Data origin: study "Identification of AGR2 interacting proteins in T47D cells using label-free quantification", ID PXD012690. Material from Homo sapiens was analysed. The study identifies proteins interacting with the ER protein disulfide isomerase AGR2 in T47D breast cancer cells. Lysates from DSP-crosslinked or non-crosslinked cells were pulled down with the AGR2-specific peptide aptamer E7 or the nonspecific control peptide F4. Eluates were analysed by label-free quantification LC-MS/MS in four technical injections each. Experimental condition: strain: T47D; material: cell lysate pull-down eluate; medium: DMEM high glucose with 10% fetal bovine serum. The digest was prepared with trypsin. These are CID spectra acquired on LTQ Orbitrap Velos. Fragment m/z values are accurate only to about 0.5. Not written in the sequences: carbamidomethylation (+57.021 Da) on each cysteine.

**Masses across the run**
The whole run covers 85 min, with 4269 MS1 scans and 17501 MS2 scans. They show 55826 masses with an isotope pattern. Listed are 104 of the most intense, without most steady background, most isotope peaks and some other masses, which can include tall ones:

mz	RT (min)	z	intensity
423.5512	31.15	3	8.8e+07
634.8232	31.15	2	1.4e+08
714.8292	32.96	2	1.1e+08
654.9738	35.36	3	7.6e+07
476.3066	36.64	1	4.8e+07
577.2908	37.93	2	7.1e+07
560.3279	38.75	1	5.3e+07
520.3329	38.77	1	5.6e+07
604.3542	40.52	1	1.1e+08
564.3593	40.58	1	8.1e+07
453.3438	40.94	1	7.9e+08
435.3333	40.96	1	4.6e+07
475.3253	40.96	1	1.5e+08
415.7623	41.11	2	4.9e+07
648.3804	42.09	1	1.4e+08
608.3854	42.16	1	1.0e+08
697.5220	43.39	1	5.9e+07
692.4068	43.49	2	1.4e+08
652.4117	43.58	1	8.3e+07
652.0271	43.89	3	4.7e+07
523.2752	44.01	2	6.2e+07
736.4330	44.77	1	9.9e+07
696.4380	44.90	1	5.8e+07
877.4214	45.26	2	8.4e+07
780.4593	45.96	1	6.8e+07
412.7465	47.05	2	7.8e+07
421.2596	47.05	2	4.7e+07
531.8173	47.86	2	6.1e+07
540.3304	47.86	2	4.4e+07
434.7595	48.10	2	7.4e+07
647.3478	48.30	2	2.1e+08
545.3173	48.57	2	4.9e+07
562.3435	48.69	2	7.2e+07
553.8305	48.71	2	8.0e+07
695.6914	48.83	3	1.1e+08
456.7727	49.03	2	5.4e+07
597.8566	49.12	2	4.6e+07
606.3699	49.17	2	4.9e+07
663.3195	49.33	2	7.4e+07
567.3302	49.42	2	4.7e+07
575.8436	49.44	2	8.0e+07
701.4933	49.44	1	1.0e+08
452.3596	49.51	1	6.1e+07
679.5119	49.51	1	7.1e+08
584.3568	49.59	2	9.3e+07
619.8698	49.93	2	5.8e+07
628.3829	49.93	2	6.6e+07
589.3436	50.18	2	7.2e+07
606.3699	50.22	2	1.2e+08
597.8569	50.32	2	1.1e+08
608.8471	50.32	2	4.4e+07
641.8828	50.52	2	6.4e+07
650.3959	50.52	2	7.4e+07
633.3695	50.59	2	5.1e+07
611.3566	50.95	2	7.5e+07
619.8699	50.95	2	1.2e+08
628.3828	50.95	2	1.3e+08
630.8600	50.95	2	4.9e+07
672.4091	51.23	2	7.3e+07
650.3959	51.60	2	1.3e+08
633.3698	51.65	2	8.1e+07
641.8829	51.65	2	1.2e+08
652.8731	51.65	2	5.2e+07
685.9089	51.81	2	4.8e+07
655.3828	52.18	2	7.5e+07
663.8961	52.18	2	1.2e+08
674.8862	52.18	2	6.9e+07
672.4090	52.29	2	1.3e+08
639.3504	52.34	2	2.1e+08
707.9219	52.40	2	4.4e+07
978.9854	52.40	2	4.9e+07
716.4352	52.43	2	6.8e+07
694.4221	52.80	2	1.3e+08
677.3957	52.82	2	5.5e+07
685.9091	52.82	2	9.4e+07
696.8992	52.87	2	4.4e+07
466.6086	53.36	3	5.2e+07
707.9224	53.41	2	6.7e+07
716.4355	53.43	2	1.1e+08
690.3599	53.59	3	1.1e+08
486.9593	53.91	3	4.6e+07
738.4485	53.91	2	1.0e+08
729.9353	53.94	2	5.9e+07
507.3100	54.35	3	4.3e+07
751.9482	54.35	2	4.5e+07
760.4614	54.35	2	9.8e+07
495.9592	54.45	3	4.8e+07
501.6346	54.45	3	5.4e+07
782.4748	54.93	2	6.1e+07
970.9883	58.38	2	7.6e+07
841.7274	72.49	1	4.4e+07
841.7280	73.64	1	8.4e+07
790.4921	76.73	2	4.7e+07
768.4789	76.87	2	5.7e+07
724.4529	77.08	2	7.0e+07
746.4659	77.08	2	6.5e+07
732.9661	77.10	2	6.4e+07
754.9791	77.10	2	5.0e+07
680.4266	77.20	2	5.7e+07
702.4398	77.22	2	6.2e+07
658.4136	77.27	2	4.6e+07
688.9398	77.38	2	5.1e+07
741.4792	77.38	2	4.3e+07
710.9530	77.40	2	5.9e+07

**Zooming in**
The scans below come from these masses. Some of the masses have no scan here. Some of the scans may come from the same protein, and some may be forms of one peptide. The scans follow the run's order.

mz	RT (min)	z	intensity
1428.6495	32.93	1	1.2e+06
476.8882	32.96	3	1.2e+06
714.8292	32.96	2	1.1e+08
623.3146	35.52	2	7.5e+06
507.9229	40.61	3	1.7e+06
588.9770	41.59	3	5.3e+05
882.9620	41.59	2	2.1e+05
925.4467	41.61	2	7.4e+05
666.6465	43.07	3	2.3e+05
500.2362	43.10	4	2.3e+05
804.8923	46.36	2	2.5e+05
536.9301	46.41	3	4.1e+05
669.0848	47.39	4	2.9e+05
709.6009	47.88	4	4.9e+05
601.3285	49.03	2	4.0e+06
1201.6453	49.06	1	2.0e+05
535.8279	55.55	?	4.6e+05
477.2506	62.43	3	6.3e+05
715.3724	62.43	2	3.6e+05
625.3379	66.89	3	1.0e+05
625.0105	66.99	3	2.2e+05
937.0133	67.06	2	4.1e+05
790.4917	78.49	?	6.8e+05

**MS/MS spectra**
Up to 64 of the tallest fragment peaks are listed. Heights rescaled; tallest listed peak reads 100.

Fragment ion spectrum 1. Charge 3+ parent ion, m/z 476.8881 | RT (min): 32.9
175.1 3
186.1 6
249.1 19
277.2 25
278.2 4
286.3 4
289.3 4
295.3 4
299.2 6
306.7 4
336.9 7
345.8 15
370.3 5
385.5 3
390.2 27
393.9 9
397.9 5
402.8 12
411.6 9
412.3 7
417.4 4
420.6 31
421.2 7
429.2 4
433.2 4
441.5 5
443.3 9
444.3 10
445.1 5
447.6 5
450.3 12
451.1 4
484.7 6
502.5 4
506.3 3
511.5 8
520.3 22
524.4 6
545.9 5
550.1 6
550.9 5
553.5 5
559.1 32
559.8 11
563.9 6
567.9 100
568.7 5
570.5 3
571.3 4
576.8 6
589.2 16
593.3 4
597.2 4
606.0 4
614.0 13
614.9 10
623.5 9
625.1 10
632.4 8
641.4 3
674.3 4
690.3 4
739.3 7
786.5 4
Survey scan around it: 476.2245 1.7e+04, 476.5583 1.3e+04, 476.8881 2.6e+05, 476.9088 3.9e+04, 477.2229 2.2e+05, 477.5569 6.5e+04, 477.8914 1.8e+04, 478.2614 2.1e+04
First choice: FESNFNTQATNR
Reliability: 0.99
Could also be: none
Source protein: Lysozyme C (LYZ, P00698, Gallus gallus), a common contaminant
Fragment annotation: 567.9 y10-18^2 | 420.6 b7^2 | 390.2 y3 | 277.2 b2 | 520.3 b9^2 | 249.1 a2 | 589.2 y5 | 345.8 y6^2 | 402.8 y7^2 | 625.1 b5 | 444.3 y4-17 | 443.3 y4-18 | 411.6 b7-18^2 | 393.9 y7-18^2 | 739.3 b6 | 576.8 y10^2 | 690.3 y6 | 289.3 y2 | 175.1 y1

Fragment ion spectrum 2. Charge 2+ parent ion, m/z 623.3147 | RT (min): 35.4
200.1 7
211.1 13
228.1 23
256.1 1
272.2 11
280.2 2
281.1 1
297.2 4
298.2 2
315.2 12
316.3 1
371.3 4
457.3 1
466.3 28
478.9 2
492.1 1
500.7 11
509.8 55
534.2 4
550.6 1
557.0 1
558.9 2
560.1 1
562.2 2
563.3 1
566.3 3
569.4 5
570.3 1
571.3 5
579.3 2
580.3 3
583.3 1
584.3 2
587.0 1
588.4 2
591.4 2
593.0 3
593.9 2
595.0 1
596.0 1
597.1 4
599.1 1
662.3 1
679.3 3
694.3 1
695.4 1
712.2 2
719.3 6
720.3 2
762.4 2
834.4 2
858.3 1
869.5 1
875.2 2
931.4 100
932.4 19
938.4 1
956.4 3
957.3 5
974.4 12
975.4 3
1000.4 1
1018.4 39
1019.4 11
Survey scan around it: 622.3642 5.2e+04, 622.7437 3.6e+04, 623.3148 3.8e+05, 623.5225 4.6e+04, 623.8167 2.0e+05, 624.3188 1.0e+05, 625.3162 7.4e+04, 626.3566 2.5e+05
First choice: NLSPDGQYVPR
Reliability: 0.99
Could also be: none
Source protein: Anterior gradient protein 3 (AGR3, Q8TD06)
Fragment annotation: 931.4 y8 | 509.8 y9^2 | 1018.4 y9 | 466.3 y8^2 | 228.1 b2 | 932.4 y8+i | 211.1 b2-17 | 315.2 b3 | 974.4 b9 | 272.2 y2 | 1019.4 y9+i | 500.7 y9-18^2 | 200.1 a2 | 719.3 y6 | 957.3 b9-17 | 371.3 y3 | 297.2 b3-18 | 534.2 y4 | 975.4 b9+i | 956.4 b9-18 | 834.4 y7 | 720.3 y6+i

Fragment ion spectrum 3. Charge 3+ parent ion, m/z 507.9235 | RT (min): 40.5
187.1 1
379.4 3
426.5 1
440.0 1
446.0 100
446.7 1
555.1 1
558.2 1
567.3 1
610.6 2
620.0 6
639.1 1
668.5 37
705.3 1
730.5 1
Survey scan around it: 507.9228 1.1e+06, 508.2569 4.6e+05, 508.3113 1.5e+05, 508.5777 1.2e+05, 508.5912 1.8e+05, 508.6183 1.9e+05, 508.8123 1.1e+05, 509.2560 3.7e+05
First choice: not identified

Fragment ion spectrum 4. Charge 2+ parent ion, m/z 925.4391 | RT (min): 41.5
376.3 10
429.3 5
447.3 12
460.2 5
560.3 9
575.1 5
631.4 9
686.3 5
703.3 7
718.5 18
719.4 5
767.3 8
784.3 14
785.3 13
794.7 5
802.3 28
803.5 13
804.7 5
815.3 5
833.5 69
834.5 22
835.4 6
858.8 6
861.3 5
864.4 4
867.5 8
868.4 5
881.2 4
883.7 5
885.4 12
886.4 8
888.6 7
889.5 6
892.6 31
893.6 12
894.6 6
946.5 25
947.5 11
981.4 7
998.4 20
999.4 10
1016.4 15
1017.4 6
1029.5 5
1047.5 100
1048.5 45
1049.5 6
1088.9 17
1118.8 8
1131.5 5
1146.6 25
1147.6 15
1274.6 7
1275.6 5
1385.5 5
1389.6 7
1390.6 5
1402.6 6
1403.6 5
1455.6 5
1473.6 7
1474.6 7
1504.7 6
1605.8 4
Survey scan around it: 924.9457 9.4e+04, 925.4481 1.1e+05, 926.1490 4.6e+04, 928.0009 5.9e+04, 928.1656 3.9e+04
First choice: DQTDDQVTIDSALATQK at M+1
Reliability: 0.90
Could also be: none
Source protein: Isocitrate dehydrogenase [NADP], mitochondrial (IDH2, P48735)
Fragment annotation: 1047.5 y10 | 833.5 y8 | 1048.5 y10+i | 802.3 b7 | 1146.6 y11 | 946.5 y9 | 834.5 y8+i | 998.4 b9-18 | 718.5 y7 | 1147.6 y11+i | 1016.4 b9 | 784.3 b7-18 | 803.5 b7+i | 885.4 b8-18 | 447.3 y4 | 947.5 y9+i | 376.3 y3 | 631.4 y6 | 560.3 y5 | 867.5 y16^2 | 703.3 b6 | 1473.6 b14 | 1274.6 y12 | 1474.6 b14+i | 1389.6 y13 | 1017.4 b9+i | 1402.6 b13 | 1504.7 y14 | 686.3 b6-17 | 1131.5 b10 | 1029.5 y10-18 | 719.4 y7+i | 1275.6 y12+i | 1455.6 b14-18 | 1390.6 y13+i | 1403.6 b13+i | 575.1 b5 | 460.2 b4 | 429.3 y4-18 | 1605.8 y15

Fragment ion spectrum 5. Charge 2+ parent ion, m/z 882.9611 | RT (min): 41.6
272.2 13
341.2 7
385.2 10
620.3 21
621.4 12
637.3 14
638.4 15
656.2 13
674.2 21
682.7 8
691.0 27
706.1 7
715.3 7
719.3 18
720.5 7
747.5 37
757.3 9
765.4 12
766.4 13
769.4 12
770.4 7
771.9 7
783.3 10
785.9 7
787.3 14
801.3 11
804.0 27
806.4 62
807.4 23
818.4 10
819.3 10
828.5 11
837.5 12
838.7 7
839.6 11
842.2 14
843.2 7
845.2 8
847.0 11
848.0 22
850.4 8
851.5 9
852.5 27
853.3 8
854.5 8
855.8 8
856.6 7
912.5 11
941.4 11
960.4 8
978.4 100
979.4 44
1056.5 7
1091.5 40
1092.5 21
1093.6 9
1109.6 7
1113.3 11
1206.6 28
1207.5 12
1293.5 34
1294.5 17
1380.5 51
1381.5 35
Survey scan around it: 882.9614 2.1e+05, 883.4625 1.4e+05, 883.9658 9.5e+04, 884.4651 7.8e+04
First choice: SALLSSDITASVNCAKK
Reliability: 0.99
Could also be: none
Source protein: Lysozyme C (LYZ, P00698, Gallus gallus), a common contaminant
Fragment annotation: 978.4 y9 | 806.4 y7 | 1380.5 y13 | 979.4 y9+i | 1091.5 y10 | 747.5 y14^2 | 1381.5 y13+i | 1293.5 y12 | 1206.6 y11 | 691.0 y13^2 | 804.0 y15^2 | 807.4 y7+i | 620.3 y5 | 1092.5 y10+i | 674.2 b7 | 719.3 y6 | 1294.5 y12+i | 638.4 y12-18^2 | 787.3 b8 | 272.2 b3 | 656.2 b7-18 | 1207.5 y11+i | 621.4 y5+i | 839.6 y16^2 | 941.4 b10-18 | 385.2 b4 | 960.4 y9-18 | 720.5 y6+i

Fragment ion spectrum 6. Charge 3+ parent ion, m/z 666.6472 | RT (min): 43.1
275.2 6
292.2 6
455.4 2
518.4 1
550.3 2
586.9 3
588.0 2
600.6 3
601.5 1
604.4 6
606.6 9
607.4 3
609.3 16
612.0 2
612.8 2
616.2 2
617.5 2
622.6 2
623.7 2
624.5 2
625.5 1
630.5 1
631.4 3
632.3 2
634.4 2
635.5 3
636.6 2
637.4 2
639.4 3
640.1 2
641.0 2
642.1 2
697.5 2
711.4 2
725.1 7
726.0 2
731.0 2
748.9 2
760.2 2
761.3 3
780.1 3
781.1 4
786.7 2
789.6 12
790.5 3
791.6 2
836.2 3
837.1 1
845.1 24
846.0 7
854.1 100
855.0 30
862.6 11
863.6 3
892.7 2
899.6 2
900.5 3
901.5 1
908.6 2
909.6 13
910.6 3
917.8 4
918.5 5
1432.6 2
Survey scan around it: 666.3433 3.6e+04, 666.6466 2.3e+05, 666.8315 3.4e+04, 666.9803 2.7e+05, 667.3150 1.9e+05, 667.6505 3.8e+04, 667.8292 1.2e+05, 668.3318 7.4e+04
First choice: YQEEFEHFQQELDKK
Reliability: 0.99
Could also be: none
Source protein: Protein ERGIC-53 (LMAN1, P49257)
Fragment annotation: 854.1 y13^2 | 845.1 y13-18^2 | 789.6 y12^2 | 862.6 b13^2 | 606.6 y14-18^3 | 725.1 y11^2 | 292.2 b2 | 275.2 y2 | 586.9 y9^2

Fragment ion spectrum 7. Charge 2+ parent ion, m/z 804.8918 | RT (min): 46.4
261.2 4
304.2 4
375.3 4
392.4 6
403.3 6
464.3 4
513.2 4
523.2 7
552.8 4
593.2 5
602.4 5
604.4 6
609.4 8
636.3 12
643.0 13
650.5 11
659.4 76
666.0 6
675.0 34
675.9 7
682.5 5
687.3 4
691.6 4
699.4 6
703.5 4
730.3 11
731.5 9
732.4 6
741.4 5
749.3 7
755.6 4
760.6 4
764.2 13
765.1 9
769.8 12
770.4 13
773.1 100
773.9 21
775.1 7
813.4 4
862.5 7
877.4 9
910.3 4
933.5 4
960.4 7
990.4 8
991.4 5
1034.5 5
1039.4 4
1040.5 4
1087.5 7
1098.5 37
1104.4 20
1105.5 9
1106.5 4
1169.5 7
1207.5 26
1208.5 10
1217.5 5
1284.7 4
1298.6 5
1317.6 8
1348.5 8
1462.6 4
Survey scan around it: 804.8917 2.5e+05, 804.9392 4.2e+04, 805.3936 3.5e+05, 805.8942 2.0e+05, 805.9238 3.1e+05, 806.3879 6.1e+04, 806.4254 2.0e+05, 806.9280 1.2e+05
First choice: FIMLNLM[Oxidation]HETTDK
Reliability: 0.99
Could also be: none
Source protein: Anterior gradient protein 3 (AGR3, Q8TD06)
Fragment annotation: 675.0 y11^2 | 1104.4 y9 | 730.3 y6 | 877.4 y7 | 1105.5 y9+i | 1348.5 y11 | 609.4 y10^2 | 990.4 y8 | 862.5 b7-17 | 1087.5 y9-17 | 732.4 b6 | 1217.5 y10 | 602.4 b5-17 | 991.4 y8+i | 593.2 y5 | 261.2 b2 | 1462.6 b12 | 552.8 y9^2 | 464.3 y4

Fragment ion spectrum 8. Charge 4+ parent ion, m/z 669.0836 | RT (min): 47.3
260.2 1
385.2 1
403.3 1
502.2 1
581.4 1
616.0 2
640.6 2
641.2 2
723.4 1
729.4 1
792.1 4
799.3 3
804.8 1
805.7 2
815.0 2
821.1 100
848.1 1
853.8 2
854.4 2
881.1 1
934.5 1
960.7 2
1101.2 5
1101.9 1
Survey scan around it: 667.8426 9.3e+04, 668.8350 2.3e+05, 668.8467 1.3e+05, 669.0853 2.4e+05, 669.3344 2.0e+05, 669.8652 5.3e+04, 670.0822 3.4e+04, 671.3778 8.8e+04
First choice: LVSGMQHPGSAGGVYETTQHFIDIK at M+1
Reliability: 0.65
Could also be: LVSGMQHPGSAGGVYETTQ[Deamidated]HFIDIK, 0.15; LVSGMQ[Deamidated]HPGSAGGVYETTQHFIDIK, 0.05; other, 0.15
Source protein: Protein ERGIC-53 (LMAN1, P49257)
Fragment annotation (first sequence): 821.1 y23^3 | 792.1 y22^3

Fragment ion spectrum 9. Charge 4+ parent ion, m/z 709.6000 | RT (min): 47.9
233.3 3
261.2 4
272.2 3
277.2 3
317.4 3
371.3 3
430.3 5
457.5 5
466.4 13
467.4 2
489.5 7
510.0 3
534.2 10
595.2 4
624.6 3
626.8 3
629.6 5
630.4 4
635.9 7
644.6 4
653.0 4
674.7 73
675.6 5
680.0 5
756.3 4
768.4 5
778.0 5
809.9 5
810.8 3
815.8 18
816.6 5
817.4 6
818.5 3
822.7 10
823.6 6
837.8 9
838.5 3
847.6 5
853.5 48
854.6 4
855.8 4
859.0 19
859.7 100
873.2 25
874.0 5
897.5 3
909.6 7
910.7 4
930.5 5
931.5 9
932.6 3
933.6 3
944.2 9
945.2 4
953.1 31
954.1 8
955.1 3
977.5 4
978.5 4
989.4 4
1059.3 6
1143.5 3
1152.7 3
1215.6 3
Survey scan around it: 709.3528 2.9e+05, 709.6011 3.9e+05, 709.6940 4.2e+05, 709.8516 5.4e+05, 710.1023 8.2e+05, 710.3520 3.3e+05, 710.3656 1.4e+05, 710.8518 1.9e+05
Relative to scan 2, this peptide measures about 1589.76 Da heavier. Shared peaks include scan 2's y2, y3, y4, y8 and y8^2.
First choice: FIMLNLM[Oxidation]HETTDKNLSPDGQYVPR
Reliability: 0.55
Could also be: FIM[Oxidation]LNLMHETTDKNLSPDGQYVPR, 0.40
Positional isomers that this scan does not fully resolve.
Source protein: Anterior gradient protein 3 (AGR3, Q8TD06)
Fragment annotation (first sequence): 674.7 b11^2 | 953.1 b16^2 | 859.0 y22^3 | 815.8 y21^3 | 466.4 y8^2 | 534.2 y4 | 822.7 b21^3 | 944.2 b16-18^2 | 931.5 y8 | 909.6 b15^2 | 1059.3 b18^2 | 261.2 b2 | 932.6 y8+i | 233.3 a2 | 371.3 y3 | 272.2 y2

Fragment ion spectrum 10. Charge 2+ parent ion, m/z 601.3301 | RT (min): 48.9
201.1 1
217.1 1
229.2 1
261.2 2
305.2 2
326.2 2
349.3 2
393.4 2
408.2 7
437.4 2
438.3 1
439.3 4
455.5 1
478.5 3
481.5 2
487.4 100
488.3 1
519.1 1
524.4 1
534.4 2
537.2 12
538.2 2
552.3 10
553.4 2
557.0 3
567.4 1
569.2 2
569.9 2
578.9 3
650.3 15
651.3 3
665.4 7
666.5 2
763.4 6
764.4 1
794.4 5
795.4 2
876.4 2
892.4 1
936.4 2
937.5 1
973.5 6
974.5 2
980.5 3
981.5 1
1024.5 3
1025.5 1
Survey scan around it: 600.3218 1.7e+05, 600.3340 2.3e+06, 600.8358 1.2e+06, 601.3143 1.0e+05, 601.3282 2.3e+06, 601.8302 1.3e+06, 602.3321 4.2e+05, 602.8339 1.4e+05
First choice: DLPLLIENM[Oxidation]K
Reliability: 0.99
Could also be: none
Source protein: Anterior gradient protein 3 (AGR3, Q8TD06)
Fragment annotation: 487.4 y8^2 | 650.3 y5 | 537.2 y4 | 552.3 b5 | 408.2 y3 | 665.4 b6 | 763.4 y6 | 973.5 y8 | 794.4 b7 | 439.3 b4 | 651.3 y5+i | 974.5 y8+i | 538.2 y4+i | 534.4 b5-18 | 553.4 b5+i | 666.5 b6+i | 795.4 b7+i | 764.4 y6+i

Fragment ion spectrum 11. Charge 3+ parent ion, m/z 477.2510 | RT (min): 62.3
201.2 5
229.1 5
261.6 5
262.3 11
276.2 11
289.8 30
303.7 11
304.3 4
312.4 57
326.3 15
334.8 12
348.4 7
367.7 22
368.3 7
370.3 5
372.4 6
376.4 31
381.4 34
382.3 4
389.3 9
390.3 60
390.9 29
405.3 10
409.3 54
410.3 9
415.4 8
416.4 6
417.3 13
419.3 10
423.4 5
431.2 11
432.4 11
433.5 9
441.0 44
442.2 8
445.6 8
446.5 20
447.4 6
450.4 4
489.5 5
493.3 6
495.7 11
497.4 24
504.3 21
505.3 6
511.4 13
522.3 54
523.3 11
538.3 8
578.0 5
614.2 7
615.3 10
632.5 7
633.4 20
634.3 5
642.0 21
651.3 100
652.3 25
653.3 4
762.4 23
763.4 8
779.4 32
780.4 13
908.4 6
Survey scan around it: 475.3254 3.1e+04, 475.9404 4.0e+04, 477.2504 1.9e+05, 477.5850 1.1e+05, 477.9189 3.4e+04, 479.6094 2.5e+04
First choice: FKDIFQEIFDK
Reliability: 0.99
Could also be: none
Source protein: Isocitrate dehydrogenase [NADP], mitochondrial (IDH2, P48735)
Fragment annotation: 651.3 y5 or b5 | 390.3 y6^2 or b6^2 | 522.3 y4 | 409.3 y3 | 381.4 b6-18^2 or y6-18^2 | 779.4 b6 or y6 | 762.4 y6-17 or b6-17 | 642.0 y10^2 | 504.3 b4 | 326.3 y5^2 or b5^2 | 511.4 b8^2 or y8-18^2 | 276.2 b2 | 523.3 y4+i | 262.3 y2 | 410.3 y3+i | 908.4 b7 | 261.6 y4^2

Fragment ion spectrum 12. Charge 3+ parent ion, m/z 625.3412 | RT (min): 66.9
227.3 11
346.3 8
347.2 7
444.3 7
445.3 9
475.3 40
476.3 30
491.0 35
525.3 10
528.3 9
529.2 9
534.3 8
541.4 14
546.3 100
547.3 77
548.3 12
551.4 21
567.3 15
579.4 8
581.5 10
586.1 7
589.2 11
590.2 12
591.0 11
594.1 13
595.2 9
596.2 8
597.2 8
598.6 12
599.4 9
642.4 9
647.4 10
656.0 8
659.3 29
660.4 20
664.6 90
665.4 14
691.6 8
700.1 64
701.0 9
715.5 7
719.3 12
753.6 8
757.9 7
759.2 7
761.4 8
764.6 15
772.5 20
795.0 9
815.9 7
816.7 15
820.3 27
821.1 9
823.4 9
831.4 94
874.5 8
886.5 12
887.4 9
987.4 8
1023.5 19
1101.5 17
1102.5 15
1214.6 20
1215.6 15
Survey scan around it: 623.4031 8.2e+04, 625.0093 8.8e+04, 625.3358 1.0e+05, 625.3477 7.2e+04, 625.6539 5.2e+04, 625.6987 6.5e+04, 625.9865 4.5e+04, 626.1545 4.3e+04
First choice: FSPLTTNLINLLAEN[Deamidated]GR
Reliability: 0.50
Could also be: FSPLTTNLIN[Deamidated]LLAENGR, 0.40; FSPLTTNLINLLAENGR at M+1, 0.05
Source protein: ATP synthase peripheral stalk subunit OSCP, mitochondrial (ATP5PO, P48047)
Fragment annotation (first sequence): 546.3 b5 | 664.6 b12^2 | 700.1 b13^2 | 551.4 b10^2 | 1214.6 b11 | 1101.5 b10 | 1215.6 b11+i | 764.6 b14^2 | 1102.5 b10+i | 647.4 b6 | 528.3 b5-18 | 642.4 y6-18 | 445.3 b4 | 987.4 b9 | 761.4 b7 | 874.5 b8 | 715.5 y13^2 | 444.3 y8^2

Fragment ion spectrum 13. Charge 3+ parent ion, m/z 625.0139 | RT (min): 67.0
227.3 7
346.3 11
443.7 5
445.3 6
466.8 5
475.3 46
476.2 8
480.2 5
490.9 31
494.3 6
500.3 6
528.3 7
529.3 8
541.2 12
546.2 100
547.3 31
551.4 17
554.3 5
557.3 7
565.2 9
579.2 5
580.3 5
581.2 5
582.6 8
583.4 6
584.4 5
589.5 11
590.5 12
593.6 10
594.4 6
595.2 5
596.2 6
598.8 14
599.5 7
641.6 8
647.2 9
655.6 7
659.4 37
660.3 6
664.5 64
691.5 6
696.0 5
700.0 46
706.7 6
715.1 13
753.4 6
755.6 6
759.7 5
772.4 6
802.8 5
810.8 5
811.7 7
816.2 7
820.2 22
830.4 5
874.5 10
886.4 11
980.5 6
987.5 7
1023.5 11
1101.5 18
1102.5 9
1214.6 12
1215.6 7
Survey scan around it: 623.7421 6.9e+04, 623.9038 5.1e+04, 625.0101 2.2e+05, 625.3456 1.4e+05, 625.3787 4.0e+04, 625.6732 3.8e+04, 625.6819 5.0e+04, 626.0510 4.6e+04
First choice: FSPLTTNLINLLAENGR
Reliability: 0.99
Could also be: none
Source protein: ATP synthase peripheral stalk subunit OSCP, mitochondrial (ATP5PO, P48047)
Fragment annotation: 546.2 y5 or b5 | 664.5 y12^2 or b12^2 | 475.3 y4 | 700.0 b13^2 | 659.4 y6 | 820.2 y15^2 | 1101.5 b10 | 551.4 b10^2 | 598.8 b11-18^2 | 715.1 y13^2 | 1214.6 b11 | 886.4 y8 | 346.3 y3 | 874.5 b8 | 1102.5 b10+i | 647.2 b6 | 476.2 y4+i | 529.3 y5-17 or b5-17 | 987.5 b9 | 1215.6 b11+i | 445.3 b4 | 500.3 y9^2 | 772.4 y7 | 494.3 b9^2 | 660.3 y6+i | 443.7 y8^2

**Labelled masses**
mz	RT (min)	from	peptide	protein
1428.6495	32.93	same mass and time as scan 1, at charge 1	FESNFNTQATNR	LYZ of Gallus gallus, a contaminant
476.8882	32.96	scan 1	FESNFNTQATNR	LYZ of Gallus gallus, a contaminant
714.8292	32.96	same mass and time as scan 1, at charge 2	FESNFNTQATNR	LYZ of Gallus gallus, a contaminant
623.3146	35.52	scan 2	NLSPDGQYVPR	AGR3
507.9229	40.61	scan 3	not assigned	-
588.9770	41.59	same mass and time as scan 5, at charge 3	SALLSSDITASVNCAKK	LYZ of Gallus gallus, a contaminant
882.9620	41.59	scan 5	SALLSSDITASVNCAKK	LYZ of Gallus gallus, a contaminant
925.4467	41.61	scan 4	DQTDDQVTIDSALATQK at M+1	IDH2
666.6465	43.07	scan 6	YQEEFEHFQQELDKK	LMAN1
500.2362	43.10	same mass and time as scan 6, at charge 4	YQEEFEHFQQELDKK	LMAN1
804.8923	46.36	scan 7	FIMLNLM[Oxidation]HETTDK	AGR3
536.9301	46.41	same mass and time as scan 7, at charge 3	FIMLNLM[Oxidation]HETTDK	AGR3
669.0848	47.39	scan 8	LVSGMQHPGSAGGVYETTQHFIDIK at M+1 (modification uncertain)	LMAN1
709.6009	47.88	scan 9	FIMLNLM[Oxidation]HETTDKNLSPDGQYVPR (site uncertain)	AGR3
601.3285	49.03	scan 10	DLPLLIENM[Oxidation]K	AGR3
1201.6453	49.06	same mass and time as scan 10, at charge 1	DLPLLIENM[Oxidation]K	AGR3
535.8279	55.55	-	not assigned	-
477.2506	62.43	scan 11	FKDIFQEIFDK	IDH2
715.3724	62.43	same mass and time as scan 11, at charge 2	FKDIFQEIFDK	IDH2
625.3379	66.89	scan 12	FSPLTTNLINLLAEN[Deamidated]GR (modification uncertain)	ATP5PO
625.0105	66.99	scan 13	FSPLTTNLINLLAENGR	ATP5PO
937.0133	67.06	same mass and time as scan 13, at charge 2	FSPLTTNLINLLAENGR	ATP5PO
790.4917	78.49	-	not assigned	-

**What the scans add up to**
- Scans 1 and 5: 2 peptides of Lysozyme C (LYZ, P00698, Gallus gallus), a common contaminant. These scans cover residues 52-63 and 99-115 of its 147 residues.
- Scans 2, 7, 9 and 10: 4 peptides of Anterior gradient protein 3 (AGR3, Q8TD06). These scans cover residues 95-118 and 147-156 of its 166 residues.
- Scans 4 and 11: 2 peptides of Isocitrate dehydrogenase [NADP], mitochondrial (IDH2, P48735). These scans cover residues 90-106 and 262-272 of its 452 residues.
- Scans 6 and 8: 2 peptides of Protein ERGIC-53 (LMAN1, P49257). These scans cover residues 289-303 and 416-440 of its 510 residues.